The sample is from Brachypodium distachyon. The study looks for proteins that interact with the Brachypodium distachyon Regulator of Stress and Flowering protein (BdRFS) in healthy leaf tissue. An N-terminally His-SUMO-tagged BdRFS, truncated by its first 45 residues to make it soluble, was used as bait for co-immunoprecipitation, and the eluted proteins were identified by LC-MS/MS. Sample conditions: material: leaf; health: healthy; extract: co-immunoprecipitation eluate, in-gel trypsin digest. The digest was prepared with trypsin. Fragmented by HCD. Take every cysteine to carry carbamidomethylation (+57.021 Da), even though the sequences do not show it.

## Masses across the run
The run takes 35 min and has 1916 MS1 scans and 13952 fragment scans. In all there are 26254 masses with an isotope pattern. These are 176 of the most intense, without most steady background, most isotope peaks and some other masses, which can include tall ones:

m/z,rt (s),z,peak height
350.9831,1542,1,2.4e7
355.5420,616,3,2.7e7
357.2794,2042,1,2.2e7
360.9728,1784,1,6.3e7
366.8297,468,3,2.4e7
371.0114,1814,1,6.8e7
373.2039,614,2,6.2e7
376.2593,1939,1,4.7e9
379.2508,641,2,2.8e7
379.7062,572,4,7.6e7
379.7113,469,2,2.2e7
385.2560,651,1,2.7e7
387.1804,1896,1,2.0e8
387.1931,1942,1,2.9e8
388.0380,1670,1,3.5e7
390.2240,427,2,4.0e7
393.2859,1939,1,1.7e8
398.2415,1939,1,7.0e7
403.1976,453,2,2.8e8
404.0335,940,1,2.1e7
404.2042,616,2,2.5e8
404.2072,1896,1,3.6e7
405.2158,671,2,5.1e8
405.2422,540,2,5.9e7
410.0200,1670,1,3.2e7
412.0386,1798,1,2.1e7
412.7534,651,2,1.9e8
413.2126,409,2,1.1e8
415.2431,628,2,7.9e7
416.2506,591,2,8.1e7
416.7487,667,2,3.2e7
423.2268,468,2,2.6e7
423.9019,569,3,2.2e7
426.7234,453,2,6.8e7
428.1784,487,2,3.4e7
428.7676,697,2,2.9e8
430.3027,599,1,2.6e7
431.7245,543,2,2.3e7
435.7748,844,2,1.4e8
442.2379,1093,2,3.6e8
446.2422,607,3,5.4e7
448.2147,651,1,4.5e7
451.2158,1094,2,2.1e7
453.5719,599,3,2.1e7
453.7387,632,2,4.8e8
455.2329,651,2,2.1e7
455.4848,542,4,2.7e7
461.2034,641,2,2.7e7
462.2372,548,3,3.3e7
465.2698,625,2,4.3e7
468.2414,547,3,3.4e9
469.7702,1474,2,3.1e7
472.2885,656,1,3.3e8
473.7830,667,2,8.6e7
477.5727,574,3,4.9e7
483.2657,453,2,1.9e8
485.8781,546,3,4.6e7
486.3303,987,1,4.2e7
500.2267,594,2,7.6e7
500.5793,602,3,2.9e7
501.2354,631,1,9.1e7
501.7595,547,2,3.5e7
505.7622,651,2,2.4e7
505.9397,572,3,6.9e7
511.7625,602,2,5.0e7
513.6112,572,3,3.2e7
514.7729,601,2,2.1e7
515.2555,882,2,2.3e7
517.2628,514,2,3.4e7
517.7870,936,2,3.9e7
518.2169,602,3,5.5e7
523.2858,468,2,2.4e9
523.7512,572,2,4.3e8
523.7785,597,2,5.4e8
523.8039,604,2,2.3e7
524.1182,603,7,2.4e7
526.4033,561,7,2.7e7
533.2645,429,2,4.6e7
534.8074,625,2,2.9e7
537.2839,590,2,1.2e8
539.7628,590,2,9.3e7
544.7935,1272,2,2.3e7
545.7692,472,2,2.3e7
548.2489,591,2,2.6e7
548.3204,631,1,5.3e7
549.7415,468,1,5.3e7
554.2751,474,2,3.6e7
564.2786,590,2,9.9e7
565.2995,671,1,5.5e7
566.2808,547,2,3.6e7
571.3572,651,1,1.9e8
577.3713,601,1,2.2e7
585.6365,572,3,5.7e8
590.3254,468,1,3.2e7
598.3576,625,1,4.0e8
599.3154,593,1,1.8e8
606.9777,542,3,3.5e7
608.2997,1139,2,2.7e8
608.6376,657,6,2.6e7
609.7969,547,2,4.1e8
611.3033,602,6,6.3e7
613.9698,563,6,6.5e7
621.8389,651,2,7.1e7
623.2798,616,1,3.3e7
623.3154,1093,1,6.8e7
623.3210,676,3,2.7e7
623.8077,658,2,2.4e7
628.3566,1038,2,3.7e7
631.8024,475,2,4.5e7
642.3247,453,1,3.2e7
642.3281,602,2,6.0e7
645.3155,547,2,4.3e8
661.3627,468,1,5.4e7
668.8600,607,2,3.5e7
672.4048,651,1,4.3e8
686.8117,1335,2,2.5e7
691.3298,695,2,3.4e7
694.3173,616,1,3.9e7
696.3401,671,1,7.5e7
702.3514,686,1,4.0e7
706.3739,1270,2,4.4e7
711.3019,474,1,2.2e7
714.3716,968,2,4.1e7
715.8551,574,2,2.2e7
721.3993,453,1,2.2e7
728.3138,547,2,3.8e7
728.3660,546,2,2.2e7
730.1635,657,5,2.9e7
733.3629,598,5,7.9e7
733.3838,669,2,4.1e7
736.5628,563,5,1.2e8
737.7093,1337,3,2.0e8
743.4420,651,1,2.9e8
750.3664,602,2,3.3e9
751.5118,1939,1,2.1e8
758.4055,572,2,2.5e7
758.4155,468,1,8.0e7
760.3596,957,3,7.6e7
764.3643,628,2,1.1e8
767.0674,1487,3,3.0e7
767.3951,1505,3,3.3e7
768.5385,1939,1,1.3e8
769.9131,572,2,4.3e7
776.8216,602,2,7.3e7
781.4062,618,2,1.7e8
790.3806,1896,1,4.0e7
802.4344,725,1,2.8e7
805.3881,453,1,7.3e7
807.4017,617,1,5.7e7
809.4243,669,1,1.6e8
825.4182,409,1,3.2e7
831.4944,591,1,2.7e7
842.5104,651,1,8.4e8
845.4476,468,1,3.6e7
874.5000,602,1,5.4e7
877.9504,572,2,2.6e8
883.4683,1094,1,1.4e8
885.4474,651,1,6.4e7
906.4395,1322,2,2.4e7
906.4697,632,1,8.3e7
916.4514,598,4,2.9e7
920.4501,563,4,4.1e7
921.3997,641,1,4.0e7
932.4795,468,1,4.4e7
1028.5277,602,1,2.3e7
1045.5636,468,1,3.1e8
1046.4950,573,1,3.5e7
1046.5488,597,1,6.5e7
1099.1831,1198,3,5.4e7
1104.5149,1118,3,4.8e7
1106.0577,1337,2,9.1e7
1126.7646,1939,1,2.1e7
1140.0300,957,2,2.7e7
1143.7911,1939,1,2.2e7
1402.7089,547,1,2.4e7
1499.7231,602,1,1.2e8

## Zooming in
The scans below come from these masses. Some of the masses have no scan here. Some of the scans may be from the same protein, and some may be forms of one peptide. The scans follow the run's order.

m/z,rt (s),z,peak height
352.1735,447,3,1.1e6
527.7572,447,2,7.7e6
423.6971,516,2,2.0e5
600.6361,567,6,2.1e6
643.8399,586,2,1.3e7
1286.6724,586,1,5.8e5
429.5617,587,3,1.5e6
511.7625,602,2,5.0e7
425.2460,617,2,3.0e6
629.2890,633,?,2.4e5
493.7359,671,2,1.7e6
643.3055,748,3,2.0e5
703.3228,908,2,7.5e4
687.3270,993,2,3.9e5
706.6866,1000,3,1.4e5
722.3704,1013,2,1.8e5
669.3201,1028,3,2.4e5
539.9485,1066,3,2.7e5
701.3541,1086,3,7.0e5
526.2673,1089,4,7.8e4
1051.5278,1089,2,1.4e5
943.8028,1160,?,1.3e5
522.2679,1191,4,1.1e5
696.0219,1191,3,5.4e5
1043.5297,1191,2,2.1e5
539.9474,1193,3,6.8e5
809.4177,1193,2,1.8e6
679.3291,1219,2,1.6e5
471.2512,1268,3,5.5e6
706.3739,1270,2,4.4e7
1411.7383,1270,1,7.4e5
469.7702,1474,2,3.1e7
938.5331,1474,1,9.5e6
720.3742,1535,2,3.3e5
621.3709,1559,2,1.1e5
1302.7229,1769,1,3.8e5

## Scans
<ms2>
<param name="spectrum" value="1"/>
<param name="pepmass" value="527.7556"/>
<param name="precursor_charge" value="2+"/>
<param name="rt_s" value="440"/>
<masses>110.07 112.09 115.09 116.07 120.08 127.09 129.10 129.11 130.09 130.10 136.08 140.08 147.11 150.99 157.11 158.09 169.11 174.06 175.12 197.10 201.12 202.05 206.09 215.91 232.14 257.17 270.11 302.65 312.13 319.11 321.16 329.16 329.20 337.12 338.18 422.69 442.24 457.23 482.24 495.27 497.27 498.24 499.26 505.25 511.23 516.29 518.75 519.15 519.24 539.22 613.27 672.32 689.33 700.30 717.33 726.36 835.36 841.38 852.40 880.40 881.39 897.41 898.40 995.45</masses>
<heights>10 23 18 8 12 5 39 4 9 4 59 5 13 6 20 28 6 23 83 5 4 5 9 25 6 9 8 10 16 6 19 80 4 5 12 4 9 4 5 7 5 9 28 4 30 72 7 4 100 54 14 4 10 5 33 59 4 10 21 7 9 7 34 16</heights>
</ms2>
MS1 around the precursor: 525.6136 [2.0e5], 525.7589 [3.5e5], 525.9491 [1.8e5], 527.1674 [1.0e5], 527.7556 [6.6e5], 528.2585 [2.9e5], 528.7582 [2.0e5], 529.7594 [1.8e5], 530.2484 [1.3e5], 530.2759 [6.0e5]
Matches:
* RGDLGW[Dioxidation]YR, 90%
From: Uncharacterized protein (LOC100827723, I1IQE0)
Peak labels:
112.09,imm R-NH3
129.11,a1
136.08,imm Y
157.11,y1-H2O
158.09,y1-NH3
175.12,y1
197.10,b2-NH3
312.13,b3-NH3
321.16,y2-NH3
329.16,b3
338.18,y2
442.24,b4
482.24,b5-NH3
499.26,b5
518.75,precursor-H2O(2+)
519.24,precursor-NH3(2+)
539.22,y3-NH3
613.27,y4
689.33,a6
700.30,b6-NH3
717.33,b6
726.36,y5
841.38,y6
852.40,a7
880.40,b7
898.40,y7

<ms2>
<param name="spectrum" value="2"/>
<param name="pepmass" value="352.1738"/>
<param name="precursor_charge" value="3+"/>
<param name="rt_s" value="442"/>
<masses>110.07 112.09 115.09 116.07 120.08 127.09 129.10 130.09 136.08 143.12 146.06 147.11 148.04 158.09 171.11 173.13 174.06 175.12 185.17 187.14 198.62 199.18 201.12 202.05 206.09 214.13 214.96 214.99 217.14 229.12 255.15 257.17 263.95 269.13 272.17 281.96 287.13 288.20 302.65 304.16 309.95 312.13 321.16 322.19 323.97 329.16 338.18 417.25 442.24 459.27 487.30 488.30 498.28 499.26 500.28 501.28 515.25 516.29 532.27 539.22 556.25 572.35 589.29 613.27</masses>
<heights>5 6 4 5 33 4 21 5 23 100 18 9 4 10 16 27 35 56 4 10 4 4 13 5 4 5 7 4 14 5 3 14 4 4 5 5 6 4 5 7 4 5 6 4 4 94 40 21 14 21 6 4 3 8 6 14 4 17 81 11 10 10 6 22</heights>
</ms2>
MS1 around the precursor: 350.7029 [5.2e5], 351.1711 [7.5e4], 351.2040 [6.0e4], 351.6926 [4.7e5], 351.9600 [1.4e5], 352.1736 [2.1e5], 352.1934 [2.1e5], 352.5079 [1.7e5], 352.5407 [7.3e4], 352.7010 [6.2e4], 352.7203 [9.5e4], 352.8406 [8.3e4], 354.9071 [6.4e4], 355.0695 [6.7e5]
Same neutral mass as scan 1, at another charge and at about the same time. The peaks in common include that scan's b3, b4, b5, y1, y2 and y4.
Matches:
* RGDLGW[Dioxidation]YR, 90%
From: Uncharacterized protein (LOC100827723, I1IQE0)
Peak labels:
112.09,imm R-NH3
136.08,imm Y
158.09,y1-NH3
175.12,y1
214.13,b2
312.13,b3-NH3
321.16,y2-NH3
329.16,b3
338.18,y2
442.24,b4
499.26,b5
539.22,y3-NH3
556.25,y3
613.27,y4

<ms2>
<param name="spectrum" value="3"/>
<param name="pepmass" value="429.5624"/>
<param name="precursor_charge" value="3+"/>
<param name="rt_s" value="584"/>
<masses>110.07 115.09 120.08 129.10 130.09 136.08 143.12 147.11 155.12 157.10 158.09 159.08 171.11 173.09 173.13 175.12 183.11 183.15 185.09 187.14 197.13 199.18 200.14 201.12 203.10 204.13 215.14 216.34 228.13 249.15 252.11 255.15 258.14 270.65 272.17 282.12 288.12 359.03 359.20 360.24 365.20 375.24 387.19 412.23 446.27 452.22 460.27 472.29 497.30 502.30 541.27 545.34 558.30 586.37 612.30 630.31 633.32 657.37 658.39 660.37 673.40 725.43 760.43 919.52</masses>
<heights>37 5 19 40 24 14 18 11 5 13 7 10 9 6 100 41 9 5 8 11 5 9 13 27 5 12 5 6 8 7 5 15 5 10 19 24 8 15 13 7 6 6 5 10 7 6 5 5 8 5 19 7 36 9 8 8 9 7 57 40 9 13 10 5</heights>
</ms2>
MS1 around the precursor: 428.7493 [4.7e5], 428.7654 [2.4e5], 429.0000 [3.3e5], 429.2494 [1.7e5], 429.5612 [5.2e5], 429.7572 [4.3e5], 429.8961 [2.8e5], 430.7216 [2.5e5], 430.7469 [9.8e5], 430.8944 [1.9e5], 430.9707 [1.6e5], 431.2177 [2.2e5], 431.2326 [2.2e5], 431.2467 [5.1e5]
Matches:
* TGEVTAAVQASPR, 99%
From: Uncharacterized protein (LOC100827723, I1IQE0)
Peak labels:
158.09,y1-NH3
159.08,b2
175.12,y1
255.15,y2-NH3
270.65,y5-H2O(2+)
272.17,y2
288.12,b3
359.20,y3
387.19,b4
412.23,y4-H2O
541.27,b6-H2O
558.30,y5
612.30,b7-H2O
630.31,b7
657.37,y6

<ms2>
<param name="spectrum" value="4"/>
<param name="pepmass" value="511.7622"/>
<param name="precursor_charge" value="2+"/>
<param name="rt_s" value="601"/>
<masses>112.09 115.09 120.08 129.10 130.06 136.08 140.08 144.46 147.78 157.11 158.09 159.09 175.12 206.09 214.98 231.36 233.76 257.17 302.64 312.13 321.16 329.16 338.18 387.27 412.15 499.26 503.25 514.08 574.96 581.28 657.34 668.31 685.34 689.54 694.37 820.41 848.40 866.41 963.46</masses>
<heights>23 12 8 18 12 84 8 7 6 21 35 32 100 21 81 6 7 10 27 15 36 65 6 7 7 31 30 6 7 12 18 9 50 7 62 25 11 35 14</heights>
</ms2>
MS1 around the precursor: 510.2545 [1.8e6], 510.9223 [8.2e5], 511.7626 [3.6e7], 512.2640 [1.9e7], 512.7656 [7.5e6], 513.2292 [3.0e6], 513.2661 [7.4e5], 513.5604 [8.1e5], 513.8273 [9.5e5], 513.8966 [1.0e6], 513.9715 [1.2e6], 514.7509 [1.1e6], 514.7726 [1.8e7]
Compared with scan 1, the neutral mass is about 31.99 Da lighter. The peaks in common include that scan's b3, b5, y1 and y2. Moved by the same mass: scan 1's b6 to 685.34, b7 to 848.40, y4 to 581.28, y5 to 694.37, y7 to 866.41.
Matches:
* RGDLGWYR, 99%
From: Uncharacterized protein (LOC100827723, I1IQE0)
Peak labels:
112.09,imm R-NH3
136.08,imm Y
157.11,y1-H2O
158.09,y1-NH3
159.09,imm W
175.12,y1
312.13,b3-NH3
321.16,y2-NH3
329.16,b3
338.18,y2
499.26,b5
503.25,precursor-NH3(2+)
581.28,y4
657.34,a6
668.31,b6-NH3
685.34,b6
694.37,y5
820.41,a7
848.40,b7
866.41,y7

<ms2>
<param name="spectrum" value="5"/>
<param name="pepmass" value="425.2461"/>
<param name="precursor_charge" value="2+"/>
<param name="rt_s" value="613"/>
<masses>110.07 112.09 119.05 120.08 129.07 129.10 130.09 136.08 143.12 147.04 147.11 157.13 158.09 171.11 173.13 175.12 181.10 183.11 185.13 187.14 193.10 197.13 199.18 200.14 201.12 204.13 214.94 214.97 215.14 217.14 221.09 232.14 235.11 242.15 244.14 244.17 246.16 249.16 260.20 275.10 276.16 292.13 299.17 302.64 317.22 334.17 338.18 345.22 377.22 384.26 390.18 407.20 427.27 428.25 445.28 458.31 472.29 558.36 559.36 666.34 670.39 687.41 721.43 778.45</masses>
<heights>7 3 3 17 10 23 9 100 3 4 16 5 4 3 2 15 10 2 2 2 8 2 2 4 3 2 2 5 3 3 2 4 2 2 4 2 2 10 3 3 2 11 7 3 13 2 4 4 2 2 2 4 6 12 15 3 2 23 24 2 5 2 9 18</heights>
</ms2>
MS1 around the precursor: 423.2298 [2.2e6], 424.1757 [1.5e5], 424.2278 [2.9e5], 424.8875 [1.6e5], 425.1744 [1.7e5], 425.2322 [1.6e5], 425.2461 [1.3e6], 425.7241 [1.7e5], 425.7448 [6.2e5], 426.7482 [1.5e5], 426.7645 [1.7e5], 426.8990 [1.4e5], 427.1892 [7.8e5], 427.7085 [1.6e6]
Matches:
* AGYIQGLK, 99%
From: Methylcrotonoyl-CoA carboxylase subunit alpha, mitochondrial (LOC100828042, I1IGN6)
Peak labels:
129.07,b2
129.10,y1-H2O
130.09,y1-NH3
136.08,imm Y
143.12,int. GL-CO
147.11,y1
171.11,int. GL
193.10,int. GY-CO
221.09,int. GY
242.15,int. IQ
260.20,y2
292.13,b3
299.17,int. IQG
317.22,y3
334.17,int. GYI
427.27,y4-H2O
428.25,y4-NH3
445.28,y4
558.36,y5
721.43,y6
778.45,y7

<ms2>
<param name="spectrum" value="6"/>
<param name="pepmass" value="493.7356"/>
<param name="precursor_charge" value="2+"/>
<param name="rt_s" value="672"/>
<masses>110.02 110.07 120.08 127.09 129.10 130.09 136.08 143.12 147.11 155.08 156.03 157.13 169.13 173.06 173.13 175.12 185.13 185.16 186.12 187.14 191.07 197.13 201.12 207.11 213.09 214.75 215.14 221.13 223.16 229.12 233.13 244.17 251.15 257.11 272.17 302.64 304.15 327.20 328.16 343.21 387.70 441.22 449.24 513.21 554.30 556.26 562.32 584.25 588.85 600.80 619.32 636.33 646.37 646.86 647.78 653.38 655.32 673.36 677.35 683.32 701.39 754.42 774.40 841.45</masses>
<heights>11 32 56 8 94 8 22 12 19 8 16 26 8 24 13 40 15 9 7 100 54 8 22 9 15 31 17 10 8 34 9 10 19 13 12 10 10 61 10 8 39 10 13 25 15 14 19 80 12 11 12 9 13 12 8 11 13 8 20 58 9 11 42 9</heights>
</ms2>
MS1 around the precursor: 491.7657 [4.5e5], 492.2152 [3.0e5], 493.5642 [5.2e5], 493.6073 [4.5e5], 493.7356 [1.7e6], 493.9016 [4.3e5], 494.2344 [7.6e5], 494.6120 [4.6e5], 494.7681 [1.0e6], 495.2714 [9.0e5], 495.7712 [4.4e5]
Matches:
* HLDM[Oxidation]AVLDG, 99%
From: Uncharacterized protein (LOC100827723, I1IQE0)
Peak labels:
110.07,imm H
173.06,y2-H2O
191.07,y2
223.16,a2
251.15,b2
257.11,b4(2+)
304.15,y3
513.21,b4
556.26,a5
584.25,b5
619.32,b6-CH4SO
655.32,a6
683.32,b6

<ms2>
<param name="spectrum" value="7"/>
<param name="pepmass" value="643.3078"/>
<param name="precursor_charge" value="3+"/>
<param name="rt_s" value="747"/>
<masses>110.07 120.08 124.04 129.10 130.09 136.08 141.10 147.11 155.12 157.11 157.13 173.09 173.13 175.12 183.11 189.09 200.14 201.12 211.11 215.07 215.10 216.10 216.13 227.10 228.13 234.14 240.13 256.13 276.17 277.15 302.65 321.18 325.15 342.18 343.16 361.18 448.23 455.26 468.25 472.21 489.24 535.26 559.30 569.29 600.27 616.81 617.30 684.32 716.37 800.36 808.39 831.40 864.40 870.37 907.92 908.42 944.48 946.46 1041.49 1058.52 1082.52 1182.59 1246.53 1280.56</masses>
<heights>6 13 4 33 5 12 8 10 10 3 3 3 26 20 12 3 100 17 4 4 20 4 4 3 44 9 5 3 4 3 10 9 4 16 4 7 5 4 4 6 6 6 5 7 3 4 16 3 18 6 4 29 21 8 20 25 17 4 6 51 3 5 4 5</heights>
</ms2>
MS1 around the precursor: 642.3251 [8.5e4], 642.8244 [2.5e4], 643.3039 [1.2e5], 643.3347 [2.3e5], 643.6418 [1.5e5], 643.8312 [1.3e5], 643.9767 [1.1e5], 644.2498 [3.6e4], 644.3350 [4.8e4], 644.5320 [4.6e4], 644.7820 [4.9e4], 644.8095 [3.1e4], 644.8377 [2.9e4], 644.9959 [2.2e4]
Matches:
* ISGAYRPPTDADDTFSSK, 99%
From: Protein YIP (LOC100821203, I1HPA9)
Peak labels:
120.08,imm F
129.10,y1-H2O
130.09,y1-NH3
136.08,imm Y
147.11,y1
173.13,a2
183.11,b2-H2O
201.12,b2
216.10,int. SGA
216.13,y2-H2O
234.14,y2
240.13,b3-H2O
321.18,y3
448.23,int. GAYR
468.25,y4
569.29,y5
684.32,y6
800.36,y14(2+)
864.40,y16(2+)
870.37,y8
907.92,y17(2+)
908.42,y17(2+) iso1
1041.49,b10-NH3
1058.52,b10
1280.56,y12

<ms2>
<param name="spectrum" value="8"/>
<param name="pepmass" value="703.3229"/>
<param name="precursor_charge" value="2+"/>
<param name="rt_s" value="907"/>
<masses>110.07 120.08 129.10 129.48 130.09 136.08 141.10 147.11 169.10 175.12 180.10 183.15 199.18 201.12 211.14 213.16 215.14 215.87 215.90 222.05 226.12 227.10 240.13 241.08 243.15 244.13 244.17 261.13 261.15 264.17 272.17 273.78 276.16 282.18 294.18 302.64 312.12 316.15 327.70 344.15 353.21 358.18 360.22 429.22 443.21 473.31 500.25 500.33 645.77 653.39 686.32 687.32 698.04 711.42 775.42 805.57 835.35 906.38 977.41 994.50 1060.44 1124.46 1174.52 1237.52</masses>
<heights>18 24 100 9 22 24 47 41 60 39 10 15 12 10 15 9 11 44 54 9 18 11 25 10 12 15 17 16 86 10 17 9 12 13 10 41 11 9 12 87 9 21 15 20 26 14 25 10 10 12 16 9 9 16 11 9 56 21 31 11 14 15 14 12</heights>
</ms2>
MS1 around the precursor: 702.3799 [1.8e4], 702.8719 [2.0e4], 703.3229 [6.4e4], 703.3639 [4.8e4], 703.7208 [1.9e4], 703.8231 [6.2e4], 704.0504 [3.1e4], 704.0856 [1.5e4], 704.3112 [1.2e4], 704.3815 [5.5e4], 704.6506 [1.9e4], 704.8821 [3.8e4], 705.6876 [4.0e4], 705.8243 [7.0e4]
Matches:
* APLM[Oxidation]AAPDW[Dioxidation]EEK, 85%
From: Uncharacterized protein (LOC100827723, I1IQE0)
Peak labels:
129.10,y1-H2O
130.09,y1-NH3
141.10,a2
147.11,y1
169.10,b2
240.13,int. AAP
264.17,b3-H2O
276.16,y2
282.18,b3
358.18,int. PLM[Oxidation]
429.22,b4
500.25,b5
835.35,y6
906.38,y7
977.41,y8
1124.46,y9
1237.52,y10

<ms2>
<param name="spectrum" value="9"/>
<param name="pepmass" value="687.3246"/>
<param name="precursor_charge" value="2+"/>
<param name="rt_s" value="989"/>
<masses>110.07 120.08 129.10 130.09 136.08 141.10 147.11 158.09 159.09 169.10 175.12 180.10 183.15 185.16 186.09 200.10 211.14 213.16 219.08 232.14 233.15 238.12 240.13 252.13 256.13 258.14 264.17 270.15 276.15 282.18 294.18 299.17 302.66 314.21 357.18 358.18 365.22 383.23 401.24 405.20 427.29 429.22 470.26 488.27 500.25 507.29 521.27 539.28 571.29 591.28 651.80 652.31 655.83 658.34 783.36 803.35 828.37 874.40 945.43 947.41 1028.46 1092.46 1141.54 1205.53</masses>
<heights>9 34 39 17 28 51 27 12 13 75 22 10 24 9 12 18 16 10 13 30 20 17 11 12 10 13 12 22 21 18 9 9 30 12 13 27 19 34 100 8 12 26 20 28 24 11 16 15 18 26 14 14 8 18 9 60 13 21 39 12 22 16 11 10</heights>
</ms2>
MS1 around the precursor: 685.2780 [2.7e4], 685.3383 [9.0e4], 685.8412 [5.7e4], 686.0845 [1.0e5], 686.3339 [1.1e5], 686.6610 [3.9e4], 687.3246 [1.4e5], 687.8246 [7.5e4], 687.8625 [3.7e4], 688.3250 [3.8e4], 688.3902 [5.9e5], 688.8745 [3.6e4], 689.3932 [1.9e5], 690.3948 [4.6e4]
Relative to scan 8, the neutral mass is about 32.00 Da lighter. The peaks in common include that scan's b2, b3, b4, b5, y1 and y2. Moved by the same mass: that scan's y6 to 803.35, y7 to 874.40, y8 to 945.43, y9 to 1092.46, y10 to 1205.53.
Matches:
* APLM[Oxidation]AAPDWEEK, 99%
From: Uncharacterized protein (LOC100827723, I1IQE0)
Peak labels:
129.10,y1-H2O
130.09,y1-NH3
141.10,a2
147.11,y1
159.09,imm W
169.10,b2
240.13,int. AAP
258.14,y2-H2O
264.17,b3-H2O
276.15,y2
282.18,b3
358.18,int. PLM[Oxidation]
365.22,b4-CH4SO
405.20,y3
429.22,b4
500.25,b5
507.29,b6-CH4SO
571.29,b6
591.28,y4
651.80,y11(2+)
652.31,y11(2+) iso1
783.36,b8
803.35,y6
874.40,y7
945.43,y8
1028.46,y9-CH4SO
1092.46,y9
1205.53,y10

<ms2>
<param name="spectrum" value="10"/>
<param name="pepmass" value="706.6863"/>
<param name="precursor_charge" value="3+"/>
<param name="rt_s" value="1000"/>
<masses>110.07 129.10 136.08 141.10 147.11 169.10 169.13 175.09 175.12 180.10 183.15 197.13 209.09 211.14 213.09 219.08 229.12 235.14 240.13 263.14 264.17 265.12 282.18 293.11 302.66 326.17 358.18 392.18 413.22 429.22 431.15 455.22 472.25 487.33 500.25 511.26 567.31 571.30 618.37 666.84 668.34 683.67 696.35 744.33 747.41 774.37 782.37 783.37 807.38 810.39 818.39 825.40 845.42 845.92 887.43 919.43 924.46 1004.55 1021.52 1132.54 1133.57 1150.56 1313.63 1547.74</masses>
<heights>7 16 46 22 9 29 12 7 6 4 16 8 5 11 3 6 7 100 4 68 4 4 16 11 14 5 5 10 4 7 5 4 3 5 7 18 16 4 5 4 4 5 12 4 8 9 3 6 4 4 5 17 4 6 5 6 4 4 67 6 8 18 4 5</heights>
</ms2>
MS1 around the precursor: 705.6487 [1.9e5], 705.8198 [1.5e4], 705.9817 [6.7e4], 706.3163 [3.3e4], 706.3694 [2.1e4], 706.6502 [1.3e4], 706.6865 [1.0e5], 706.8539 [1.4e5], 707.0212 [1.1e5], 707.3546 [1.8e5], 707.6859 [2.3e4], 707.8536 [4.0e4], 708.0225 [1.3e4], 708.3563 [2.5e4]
Relative to scan 9, the neutral mass is about 744.40 Da heavier. Shared peaks include scan 9's b2, b3, b4, b5, b6, b8 and y1. Shifted by that mass: scan 9's y6 to 1547.74 (y12 here).
Matches:
* APLM[Oxidation]AAPDW[Oxidation]EEKEMALRK, 95%
From: Uncharacterized protein (LOC100827723, I1IQE0)
Peak labels:
129.10,y1-H2O
141.10,a2
147.11,y1
169.10,b2
264.17,b3-H2O
282.18,b3
429.22,b4
472.25,a5
487.33,y4
500.25,b5
571.30,b6
618.37,y5
668.34,b7
747.41,y6
774.37,y12(2+)
783.37,b8
845.42,y14(2+)
845.92,y14(2+) iso1
1004.55,y8
1547.74,y12
Likely co-fragmented peptide: VYEPVEEGSYIK (2+), giving b2 263.14, y5 567.31, y6 696.35, y7 825.40, y8 924.46, y9 1021.52, y10 1150.56

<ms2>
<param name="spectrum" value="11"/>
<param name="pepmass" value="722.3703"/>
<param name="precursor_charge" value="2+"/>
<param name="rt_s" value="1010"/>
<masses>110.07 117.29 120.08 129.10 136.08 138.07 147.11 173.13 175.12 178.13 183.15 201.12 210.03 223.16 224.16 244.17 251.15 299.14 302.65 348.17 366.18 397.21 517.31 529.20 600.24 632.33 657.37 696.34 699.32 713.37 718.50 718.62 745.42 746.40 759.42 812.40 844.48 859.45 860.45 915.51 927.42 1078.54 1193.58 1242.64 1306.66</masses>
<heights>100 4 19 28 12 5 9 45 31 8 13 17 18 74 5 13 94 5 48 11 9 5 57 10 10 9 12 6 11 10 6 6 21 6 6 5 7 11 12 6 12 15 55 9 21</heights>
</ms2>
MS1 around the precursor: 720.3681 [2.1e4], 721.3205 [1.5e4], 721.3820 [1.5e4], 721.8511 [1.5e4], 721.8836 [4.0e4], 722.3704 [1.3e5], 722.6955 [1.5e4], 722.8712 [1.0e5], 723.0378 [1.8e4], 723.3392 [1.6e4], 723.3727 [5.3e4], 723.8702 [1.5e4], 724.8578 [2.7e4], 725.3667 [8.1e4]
Matches:
* HLDM[Dioxidation]AVLDGSVVR, 90%
From: Uncharacterized protein (LOC100827723, I1IQE0)
Peak labels:
110.07,imm H
175.12,y1
223.16,a2
224.16,a2 iso1
251.15,b2
348.17,b3-H2O
366.18,b3
517.31,y5
529.20,b4
600.24,b5
632.33,y6
699.32,b6
713.37,precursor-H2O(2+)
745.42,y7
812.40,b7
844.48,y8
915.51,y9
927.42,b8
1078.54,y10
1193.58,y11
1306.66,y12

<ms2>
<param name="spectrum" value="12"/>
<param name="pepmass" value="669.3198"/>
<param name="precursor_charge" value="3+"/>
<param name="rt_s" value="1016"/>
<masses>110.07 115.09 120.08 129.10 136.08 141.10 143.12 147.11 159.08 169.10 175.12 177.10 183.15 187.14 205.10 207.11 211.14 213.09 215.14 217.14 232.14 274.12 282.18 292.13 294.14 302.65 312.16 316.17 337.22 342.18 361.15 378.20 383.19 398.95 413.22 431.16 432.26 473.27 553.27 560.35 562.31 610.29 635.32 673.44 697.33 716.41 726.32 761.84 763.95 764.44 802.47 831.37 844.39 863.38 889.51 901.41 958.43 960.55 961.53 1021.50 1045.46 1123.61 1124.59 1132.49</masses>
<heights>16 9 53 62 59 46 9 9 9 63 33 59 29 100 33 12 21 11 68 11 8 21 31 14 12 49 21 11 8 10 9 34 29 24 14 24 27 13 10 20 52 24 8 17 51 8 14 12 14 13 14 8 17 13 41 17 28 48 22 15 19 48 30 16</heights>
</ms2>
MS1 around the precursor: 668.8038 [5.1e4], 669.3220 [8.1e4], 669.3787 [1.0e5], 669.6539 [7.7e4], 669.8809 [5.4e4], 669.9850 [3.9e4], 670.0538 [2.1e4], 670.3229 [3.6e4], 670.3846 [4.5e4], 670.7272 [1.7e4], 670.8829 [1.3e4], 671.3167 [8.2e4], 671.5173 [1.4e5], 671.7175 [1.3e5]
Matches:
* APLMAAPDW[Dioxidation]EEKEM[Oxidation]ALR, 40%
From: Uncharacterized protein (LOC100827723, I1IQE0), if the peptide is right
Peak labels:
141.10,a2
169.10,b2
175.12,y1
282.18,b3
413.22,b4
635.32,y5
726.32,y11(2+)
761.84,y12(2+)
1021.50,y8

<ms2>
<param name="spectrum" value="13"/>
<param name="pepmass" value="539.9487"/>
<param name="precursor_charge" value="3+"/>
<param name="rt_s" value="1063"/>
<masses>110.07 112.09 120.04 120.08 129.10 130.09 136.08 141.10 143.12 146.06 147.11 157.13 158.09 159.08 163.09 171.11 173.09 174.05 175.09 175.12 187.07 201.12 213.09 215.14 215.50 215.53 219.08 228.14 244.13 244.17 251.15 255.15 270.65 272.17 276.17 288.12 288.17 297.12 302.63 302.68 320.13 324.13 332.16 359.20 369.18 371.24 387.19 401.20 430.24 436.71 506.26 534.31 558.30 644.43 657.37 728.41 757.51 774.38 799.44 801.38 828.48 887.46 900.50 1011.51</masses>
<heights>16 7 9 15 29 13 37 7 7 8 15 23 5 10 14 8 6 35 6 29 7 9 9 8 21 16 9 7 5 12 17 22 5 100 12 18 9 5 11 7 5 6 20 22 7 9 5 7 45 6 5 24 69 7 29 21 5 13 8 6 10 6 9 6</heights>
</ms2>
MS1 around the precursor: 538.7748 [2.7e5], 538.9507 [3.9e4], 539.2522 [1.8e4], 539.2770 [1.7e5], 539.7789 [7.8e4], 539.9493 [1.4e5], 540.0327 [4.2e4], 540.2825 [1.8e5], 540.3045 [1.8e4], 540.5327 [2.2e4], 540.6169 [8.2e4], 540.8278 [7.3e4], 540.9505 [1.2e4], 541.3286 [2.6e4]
Matches: not identified

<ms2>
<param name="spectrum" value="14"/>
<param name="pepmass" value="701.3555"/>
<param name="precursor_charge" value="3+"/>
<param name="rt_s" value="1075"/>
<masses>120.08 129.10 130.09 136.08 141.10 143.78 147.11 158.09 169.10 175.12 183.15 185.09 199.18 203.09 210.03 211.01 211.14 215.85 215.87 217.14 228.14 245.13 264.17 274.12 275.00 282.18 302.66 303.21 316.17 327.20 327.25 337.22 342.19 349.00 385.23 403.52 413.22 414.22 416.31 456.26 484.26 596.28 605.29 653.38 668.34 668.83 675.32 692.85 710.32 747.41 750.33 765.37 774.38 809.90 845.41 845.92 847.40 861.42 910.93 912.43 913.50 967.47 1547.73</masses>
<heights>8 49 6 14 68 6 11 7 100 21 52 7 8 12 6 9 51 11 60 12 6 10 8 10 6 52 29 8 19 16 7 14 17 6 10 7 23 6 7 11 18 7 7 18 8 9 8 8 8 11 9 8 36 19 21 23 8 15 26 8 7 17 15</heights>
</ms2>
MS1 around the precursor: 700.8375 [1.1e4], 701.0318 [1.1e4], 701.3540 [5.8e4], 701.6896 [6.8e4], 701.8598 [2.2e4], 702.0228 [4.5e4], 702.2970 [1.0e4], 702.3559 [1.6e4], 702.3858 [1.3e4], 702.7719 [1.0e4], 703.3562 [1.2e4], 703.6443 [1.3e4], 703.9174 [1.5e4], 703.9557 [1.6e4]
Against scan 10, the neutral mass is about 15.99 Da lighter. The peaks in common include that scan's b2, b3, y1, y12, y12(2+) and y14(2+). Shifted by that mass: that scan's b4 to 413.22, b5 to 484.26.
Matches:
* APLMAAPDWEEKEM[Oxidation]ALRK, 85%
From: Uncharacterized protein (LOC100827723, I1IQE0)
Peak labels:
129.10,y1-H2O
130.09,y1-NH3
141.10,a2
147.11,y1
169.10,b2
183.15,int. PL-CO
203.09,int. MA
211.14,int. PL
217.14,int. LM-CO
245.13,int. LM
264.17,b3-H2O
274.12,int. MAA
282.18,b3
303.21,y2
316.17,int. LMA
342.19,int. PLM
385.23,a4
413.22,b4
456.26,a5
484.26,b5
668.34,y10(2+)
765.37,y12-H2O(2+)
774.38,y12(2+)
809.90,y13(2+)
845.41,y14(2+)
845.92,y14(2+) iso1
910.93,y15(2+)
967.47,y16(2+)
1547.73,y12

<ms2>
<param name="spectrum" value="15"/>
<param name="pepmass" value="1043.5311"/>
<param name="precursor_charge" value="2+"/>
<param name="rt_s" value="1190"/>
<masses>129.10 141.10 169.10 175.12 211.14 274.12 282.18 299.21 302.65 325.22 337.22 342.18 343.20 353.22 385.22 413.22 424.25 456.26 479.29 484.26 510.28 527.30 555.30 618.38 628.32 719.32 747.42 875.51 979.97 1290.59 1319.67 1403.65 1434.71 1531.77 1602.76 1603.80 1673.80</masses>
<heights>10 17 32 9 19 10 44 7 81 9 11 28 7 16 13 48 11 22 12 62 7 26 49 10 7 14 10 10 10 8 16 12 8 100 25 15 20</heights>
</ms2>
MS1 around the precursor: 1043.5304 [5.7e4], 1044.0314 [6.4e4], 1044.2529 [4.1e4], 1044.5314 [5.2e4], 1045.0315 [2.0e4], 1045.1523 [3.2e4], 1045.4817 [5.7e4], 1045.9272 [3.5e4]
Relative to scan 14, this peptide measures about 16.00 Da lighter. Shared peaks include scan 14's b2, b3, b4 and b5. Shifted by that mass: that scan's y12 to 1531.77.
Matches:
* APLMAAPDWEEKEMALRK, 99%
From: Uncharacterized protein (LOC100827723, I1IQE0)
Peak labels:
129.10,y1-H2O
141.10,a2
169.10,b2
211.14,int. PL
274.12,int. MAA
282.18,b3
342.18,int. PLM
385.22,a4
413.22,b4
456.26,a5
484.26,b5
527.30,a6
555.30,b6
618.38,y5
747.42,y6
875.51,y7
1319.67,y10
1434.71,y11
1531.77,y12
1602.76,y13

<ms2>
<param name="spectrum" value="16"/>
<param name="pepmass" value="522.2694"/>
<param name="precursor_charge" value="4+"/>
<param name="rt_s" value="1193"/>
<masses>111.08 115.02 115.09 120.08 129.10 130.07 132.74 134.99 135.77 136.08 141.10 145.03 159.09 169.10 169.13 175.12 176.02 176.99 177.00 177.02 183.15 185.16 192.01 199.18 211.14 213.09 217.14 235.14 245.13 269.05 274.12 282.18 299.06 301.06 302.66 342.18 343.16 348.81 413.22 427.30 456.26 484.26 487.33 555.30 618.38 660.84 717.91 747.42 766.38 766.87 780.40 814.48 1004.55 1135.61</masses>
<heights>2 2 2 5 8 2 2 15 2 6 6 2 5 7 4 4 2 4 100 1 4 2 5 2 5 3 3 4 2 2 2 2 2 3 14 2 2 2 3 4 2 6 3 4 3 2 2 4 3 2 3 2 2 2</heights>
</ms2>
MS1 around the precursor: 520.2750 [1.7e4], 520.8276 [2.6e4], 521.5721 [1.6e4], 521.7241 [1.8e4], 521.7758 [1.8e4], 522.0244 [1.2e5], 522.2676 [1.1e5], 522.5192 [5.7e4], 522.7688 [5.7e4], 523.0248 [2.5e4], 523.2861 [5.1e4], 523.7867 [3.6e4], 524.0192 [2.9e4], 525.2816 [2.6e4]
Same neutral mass as scan 15, in a different charge state and at about the same time. The peaks in common include scan 15's b2, b3, b4, b5, b6, y5 and y6.
Matches:
* APLMAAPDWEEKEMALRK, 99%
From: Uncharacterized protein (LOC100827723, I1IQE0)
Peak labels:
129.10,y1-H2O
141.10,a2
159.09,imm W
169.10,b2
282.18,b3
413.22,b4
456.26,a5
484.26,b5
487.33,y4
555.30,b6
618.38,y5
747.42,y6
766.38,y12(2+)
1004.55,y8

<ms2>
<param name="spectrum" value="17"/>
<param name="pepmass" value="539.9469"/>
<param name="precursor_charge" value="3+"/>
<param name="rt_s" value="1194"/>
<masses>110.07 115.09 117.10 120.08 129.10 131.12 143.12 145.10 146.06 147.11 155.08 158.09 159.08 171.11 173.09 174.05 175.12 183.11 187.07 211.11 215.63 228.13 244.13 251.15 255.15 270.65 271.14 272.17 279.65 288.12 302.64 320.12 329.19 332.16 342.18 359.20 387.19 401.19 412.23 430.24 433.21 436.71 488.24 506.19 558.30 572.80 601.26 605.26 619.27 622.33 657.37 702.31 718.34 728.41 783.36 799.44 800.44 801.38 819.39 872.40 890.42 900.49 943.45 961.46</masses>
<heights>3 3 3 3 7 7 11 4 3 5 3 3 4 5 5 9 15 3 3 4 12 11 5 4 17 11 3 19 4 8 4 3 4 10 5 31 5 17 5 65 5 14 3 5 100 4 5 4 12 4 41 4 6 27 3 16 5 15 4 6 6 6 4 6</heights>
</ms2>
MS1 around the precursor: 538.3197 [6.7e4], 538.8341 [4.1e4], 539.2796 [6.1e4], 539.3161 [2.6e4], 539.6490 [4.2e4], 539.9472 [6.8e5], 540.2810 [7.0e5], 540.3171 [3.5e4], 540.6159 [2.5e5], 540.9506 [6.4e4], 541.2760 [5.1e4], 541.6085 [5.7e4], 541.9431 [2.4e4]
Against scan 3, this peptide measures about 331.15 Da heavier. The peaks in common include that scan's y1, y2, y3, y5 and y6. Shifted by that mass: that scan's b3 to 619.27 (b5 here), b4 to 718.34 (b6 here), b7 to 961.46 (b9 here).
Matches:
* LW[Dioxidation]TGEVTAAVQASPR, 90%
From: Uncharacterized protein (LOC100827723, I1IQE0)
Peak labels:
143.12,int. AV-CO
145.10,int. TA-CO
155.08,int. TA-H2O
158.09,y1-NH3
159.08,int. TG
171.11,int. AV
173.09,int. TA
175.12,y1
187.07,int. GE
228.13,int. VQ
244.13,int. TAA
255.15,y2-NH3
270.65,y5-H2O(2+)
272.17,y2
279.65,y5(2+)
288.12,int. TGE
320.12,int. W[Dioxidation]T
329.19,y6(2+)
332.16,b2
342.18,y3-NH3
359.20,y3
387.19,int. TGEV
412.23,y4-H2O
430.24,y4
433.21,b3
506.19,int. W[Dioxidation]TGE
558.30,y5
601.26,b5-H2O
619.27,b5
657.37,y6
718.34,b6
728.41,y7
799.44,y8
801.38,b7-H2O
819.39,b7
890.42,b8
900.49,y9
943.45,b9-H2O
961.46,b9

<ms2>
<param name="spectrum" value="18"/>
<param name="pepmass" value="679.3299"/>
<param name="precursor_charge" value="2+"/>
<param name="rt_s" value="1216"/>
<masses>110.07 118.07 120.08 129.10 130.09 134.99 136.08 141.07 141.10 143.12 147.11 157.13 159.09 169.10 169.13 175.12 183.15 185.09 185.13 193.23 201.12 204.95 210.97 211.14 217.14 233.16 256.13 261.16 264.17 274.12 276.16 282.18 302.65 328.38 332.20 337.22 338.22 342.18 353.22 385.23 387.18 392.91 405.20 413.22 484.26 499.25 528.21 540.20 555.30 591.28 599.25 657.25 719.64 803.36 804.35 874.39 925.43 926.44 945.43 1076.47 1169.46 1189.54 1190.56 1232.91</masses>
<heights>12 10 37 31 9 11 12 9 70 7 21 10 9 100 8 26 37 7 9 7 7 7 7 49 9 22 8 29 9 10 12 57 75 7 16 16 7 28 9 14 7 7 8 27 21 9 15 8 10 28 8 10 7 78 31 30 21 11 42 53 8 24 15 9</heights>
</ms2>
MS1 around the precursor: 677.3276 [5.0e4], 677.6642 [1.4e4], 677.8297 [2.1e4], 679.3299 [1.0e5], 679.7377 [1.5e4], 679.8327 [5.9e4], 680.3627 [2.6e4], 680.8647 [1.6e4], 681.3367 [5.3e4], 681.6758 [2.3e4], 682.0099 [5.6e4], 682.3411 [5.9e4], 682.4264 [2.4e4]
Against scan 9, this peptide measures about 15.99 Da lighter. The peaks in common include scan 9's b3, y1, y2, y3, y4, y6, y7 and y8. Shifted by that mass: that scan's b4 to 413.22, b5 to 484.26, b6 to 555.30, y9 to 1076.47.
Matches:
* APLMAAPDWEEK, 99%
From: Uncharacterized protein (LOC100827723, I1IQE0)
Peak labels:
129.10,y1-H2O
130.09,y1-NH3
141.10,a2
147.11,y1
159.09,imm W
169.10,b2
183.15,int. PL-CO
211.14,int. PL
264.17,b3-H2O
274.12,int. MAA
276.16,y2
282.18,b3
342.18,int. PLM
385.23,a4
405.20,y3
413.22,b4
484.26,b5
528.21,int. PDWE
555.30,b6
591.28,y4
657.25,int. PDWEE
803.36,y6
874.39,y7
945.43,y8
1076.47,y9

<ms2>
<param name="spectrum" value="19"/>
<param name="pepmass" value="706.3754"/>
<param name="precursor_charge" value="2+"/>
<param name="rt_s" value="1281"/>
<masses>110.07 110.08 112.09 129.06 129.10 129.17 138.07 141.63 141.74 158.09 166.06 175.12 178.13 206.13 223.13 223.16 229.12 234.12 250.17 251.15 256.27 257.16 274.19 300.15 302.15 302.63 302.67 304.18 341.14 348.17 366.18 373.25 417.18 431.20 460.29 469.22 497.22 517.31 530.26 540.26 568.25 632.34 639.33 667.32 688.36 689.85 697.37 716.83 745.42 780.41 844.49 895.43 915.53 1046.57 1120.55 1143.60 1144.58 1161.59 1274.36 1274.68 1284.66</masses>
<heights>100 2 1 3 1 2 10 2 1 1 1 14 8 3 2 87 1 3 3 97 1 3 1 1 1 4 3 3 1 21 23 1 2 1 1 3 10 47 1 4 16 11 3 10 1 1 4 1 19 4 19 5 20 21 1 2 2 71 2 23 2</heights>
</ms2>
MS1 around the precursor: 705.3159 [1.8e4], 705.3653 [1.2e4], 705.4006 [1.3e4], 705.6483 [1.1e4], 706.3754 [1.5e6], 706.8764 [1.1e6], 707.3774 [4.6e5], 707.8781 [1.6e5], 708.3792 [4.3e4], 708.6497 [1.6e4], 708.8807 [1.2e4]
Compared with scan 11, the neutral mass is about 31.99 Da lighter. The peaks in common include scan 11's b2, b3, y1, y5, y6, y7, y8 and y9. Moved by the same mass: that scan's b4 to 497.22, b5 to 568.25, b6 to 667.32, b7 to 780.41, b8 to 895.43.
Matches:
* HLDMAVLDGSVVR, 99%
From: Uncharacterized protein (LOC100827723, I1IQE0)
Peak labels:
110.07,imm H
112.09,imm R-NH3
158.09,y1-NH3
175.12,y1
223.16,a2
229.12,int. LD
251.15,b2
257.16,y2-NH3
274.19,y2
302.15,int. MAV
348.17,b3-H2O
366.18,b3
373.25,y3
417.18,int. DMAV
431.20,int. LDMA
460.29,y4
469.22,a4
497.22,b4
517.31,y5
540.26,a5
568.25,b5
632.34,y6
639.33,a6
667.32,b6
697.37,precursor-H2O(2+)
745.42,y7
780.41,b7
844.49,y8
895.43,b8
915.53,y9
1046.57,y10
1120.55,b11-H2O
1144.58,y11-NH3
1161.59,y11
1274.68,y12

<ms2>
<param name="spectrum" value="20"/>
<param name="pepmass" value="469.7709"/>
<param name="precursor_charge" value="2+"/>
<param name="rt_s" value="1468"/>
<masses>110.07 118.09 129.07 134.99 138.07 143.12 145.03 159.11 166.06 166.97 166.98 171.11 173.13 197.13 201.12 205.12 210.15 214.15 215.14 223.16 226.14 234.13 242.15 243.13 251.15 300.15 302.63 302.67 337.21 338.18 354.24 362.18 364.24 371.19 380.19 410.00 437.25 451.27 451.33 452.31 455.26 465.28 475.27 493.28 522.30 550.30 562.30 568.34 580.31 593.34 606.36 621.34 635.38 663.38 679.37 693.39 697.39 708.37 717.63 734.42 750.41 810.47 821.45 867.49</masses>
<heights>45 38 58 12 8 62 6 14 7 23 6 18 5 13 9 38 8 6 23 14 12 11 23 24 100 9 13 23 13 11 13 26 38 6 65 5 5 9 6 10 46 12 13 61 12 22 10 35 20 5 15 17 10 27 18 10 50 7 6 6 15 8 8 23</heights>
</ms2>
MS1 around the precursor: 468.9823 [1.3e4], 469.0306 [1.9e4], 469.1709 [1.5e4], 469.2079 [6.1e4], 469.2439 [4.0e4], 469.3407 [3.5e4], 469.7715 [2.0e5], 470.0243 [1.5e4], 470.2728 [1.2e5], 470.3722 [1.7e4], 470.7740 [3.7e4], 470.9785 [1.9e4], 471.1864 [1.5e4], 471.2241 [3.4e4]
Matches:
* AGLELHLSV, 99%
From: Uncharacterized protein (LOC100827723, I1IQE0)
Peak labels:
110.07,imm H
118.09,y1
129.07,b2
205.12,y2
214.15,a3
242.15,b3
300.15,int. GLE
338.18,int. HLS
362.18,int. ELH-H2O
364.24,int. LHL
371.19,b4
380.19,int. ELH
437.25,y4-H2O
451.27,int. LHLS
455.26,y4
493.28,int. LELH
568.34,y5
593.34,a6
621.34,b6
679.37,y6-H2O
697.39,y6
734.42,b7
810.47,y7
821.45,b8
867.49,y8

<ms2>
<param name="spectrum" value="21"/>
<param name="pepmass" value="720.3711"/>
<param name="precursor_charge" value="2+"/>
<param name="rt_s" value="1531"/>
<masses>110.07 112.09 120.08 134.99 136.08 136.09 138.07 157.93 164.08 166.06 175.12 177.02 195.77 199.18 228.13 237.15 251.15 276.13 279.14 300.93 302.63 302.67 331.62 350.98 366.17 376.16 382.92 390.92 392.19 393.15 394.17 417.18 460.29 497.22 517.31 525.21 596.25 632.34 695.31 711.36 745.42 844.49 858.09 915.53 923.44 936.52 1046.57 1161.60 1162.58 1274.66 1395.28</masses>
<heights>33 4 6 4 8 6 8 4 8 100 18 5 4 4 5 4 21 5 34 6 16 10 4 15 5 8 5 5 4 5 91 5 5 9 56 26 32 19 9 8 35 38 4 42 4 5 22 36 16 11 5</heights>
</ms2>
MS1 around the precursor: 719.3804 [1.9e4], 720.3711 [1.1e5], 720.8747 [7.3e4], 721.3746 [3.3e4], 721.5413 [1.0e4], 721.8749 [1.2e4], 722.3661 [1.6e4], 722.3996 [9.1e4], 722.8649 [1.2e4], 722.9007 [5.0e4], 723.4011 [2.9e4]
Relative to scan 19, this peptide measures about 27.99 Da heavier. Shared peaks include that scan's y4, y5, y6, y7, y8, y9, y10 and y11. Shifted by that mass: that scan's b2 to 279.14, b3 to 394.17, b4 to 525.21, b5 to 596.25, b6 to 695.31.
Matches:
* [Formyl]-HLDMAVLDGSVVR, 90%
From: Uncharacterized protein (LOC100827723, I1IQE0)
Peak labels:
110.07,imm H
112.09,imm R-NH3
138.07,a1
166.06,b1
175.12,y1
251.15,a2
279.14,b2
376.16,b3-H2O
394.17,b3
417.18,int. DMAV
460.29,y4
497.22,a4
517.31,y5
525.21,b4
596.25,b5
632.34,y6
695.31,b6
711.36,precursor-H2O(2+)
745.42,y7
844.49,y8
915.53,y9
923.44,b8
1046.57,y10
1161.60,y11

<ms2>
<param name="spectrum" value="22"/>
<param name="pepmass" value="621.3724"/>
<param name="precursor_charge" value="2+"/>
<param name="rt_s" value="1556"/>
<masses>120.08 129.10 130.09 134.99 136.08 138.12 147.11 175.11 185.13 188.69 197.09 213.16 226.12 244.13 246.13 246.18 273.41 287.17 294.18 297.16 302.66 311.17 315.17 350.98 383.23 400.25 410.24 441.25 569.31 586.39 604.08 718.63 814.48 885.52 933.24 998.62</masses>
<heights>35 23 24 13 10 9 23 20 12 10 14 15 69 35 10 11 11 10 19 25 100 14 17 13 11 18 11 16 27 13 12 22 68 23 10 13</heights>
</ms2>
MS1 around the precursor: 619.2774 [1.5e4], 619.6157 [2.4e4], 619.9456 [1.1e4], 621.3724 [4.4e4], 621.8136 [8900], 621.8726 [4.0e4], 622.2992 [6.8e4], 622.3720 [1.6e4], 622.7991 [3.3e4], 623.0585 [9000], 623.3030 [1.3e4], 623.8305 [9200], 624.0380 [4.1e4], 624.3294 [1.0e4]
Matches:
* GSVLAPMAGLVVK, 99%
From: Methylcrotonoyl-CoA carboxylase subunit alpha, mitochondrial (LOC100828042, I1IGN6)
Peak labels:
129.10,y1-H2O
130.09,y1-NH3
147.11,y1
226.12,b3-H2O
244.13,b3
246.18,y2
410.24,b5-H2O
569.31,int. PMAGLV
586.39,y6
814.48,y8
885.52,y9

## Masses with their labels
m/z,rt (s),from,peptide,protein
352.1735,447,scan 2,RGDLGW[Dioxidation]YR,Uncharacterized protein (I1IQE0)
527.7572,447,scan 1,RGDLGW[Dioxidation]YR,Uncharacterized protein (I1IQE0)
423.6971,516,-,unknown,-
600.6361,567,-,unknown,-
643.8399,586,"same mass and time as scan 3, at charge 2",TGEVTAAVQASPR,Uncharacterized protein (I1IQE0)
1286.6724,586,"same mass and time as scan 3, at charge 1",TGEVTAAVQASPR,Uncharacterized protein (I1IQE0)
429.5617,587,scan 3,TGEVTAAVQASPR,Uncharacterized protein (I1IQE0)
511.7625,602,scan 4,RGDLGWYR,Uncharacterized protein (I1IQE0)
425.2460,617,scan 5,AGYIQGLK,"Methylcrotonoyl-CoA carboxylase subunit alpha, mitochondrial (I1IGN6)"
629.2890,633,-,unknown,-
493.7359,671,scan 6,HLDM[Oxidation]AVLDG,Uncharacterized protein (I1IQE0)
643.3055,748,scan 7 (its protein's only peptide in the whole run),ISGAYRPPTDADDTFSSK,Protein YIP (I1HPA9) (rests on one peptide)
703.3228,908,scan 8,APLM[Oxidation]AAPDW[Dioxidation]EEK,Uncharacterized protein (I1IQE0)
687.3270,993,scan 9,APLM[Oxidation]AAPDWEEK,Uncharacterized protein (I1IQE0)
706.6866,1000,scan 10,APLM[Oxidation]AAPDW[Oxidation]EEKEMALRK,Uncharacterized protein (I1IQE0)
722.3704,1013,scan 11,HLDM[Dioxidation]AVLDGSVVR,Uncharacterized protein (I1IQE0)
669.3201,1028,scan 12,APLMAAPDW[Dioxidation]EEKEM[Oxidation]ALR (only a guess),"Uncharacterized protein (I1IQE0), if the peptide is right"
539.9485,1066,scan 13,unknown,-
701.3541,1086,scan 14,APLMAAPDWEEKEM[Oxidation]ALRK,Uncharacterized protein (I1IQE0)
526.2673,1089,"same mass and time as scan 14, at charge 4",APLMAAPDWEEKEM[Oxidation]ALRK,Uncharacterized protein (I1IQE0)
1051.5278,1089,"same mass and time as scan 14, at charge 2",APLMAAPDWEEKEM[Oxidation]ALRK,Uncharacterized protein (I1IQE0)
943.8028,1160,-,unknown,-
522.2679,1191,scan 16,APLMAAPDWEEKEMALRK,Uncharacterized protein (I1IQE0)
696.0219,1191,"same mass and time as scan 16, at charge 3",APLMAAPDWEEKEMALRK,Uncharacterized protein (I1IQE0)
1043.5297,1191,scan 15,APLMAAPDWEEKEMALRK,Uncharacterized protein (I1IQE0)
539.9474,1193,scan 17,LW[Dioxidation]TGEVTAAVQASPR,Uncharacterized protein (I1IQE0)
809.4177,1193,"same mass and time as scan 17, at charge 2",LW[Dioxidation]TGEVTAAVQASPR,Uncharacterized protein (I1IQE0)
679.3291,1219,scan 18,APLMAAPDWEEK,Uncharacterized protein (I1IQE0)
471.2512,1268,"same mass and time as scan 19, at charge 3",HLDMAVLDGSVVR,Uncharacterized protein (I1IQE0)
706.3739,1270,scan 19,HLDMAVLDGSVVR,Uncharacterized protein (I1IQE0)
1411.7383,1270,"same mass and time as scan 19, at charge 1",HLDMAVLDGSVVR,Uncharacterized protein (I1IQE0)
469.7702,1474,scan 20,AGLELHLSV,Uncharacterized protein (I1IQE0)
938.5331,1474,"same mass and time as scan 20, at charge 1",AGLELHLSV,Uncharacterized protein (I1IQE0)
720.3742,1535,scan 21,[Formyl]-HLDMAVLDGSVVR,Uncharacterized protein (I1IQE0)
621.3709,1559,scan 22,GSVLAPMAGLVVK,"Methylcrotonoyl-CoA carboxylase subunit alpha, mitochondrial (I1IGN6)"
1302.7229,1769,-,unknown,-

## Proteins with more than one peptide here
- Scans 1, 2, 3, 4, 6, 8, 9, 10, 11, 14, 15, 16, 17, 18, 19, 20 and 21: 8 peptides of Uncharacterized protein (LOC100827723, I1IQE0). These scans cover residues 155-208 and 213-221 of its 221 residues. Scan 12 may belong here too.
- Scans 5 and 22: 2 peptides of Methylcrotonoyl-CoA carboxylase subunit alpha, mitochondrial (LOC100828042, I1IGN6). These scans cover residues 664-676 and 708-715 of its 737 residues.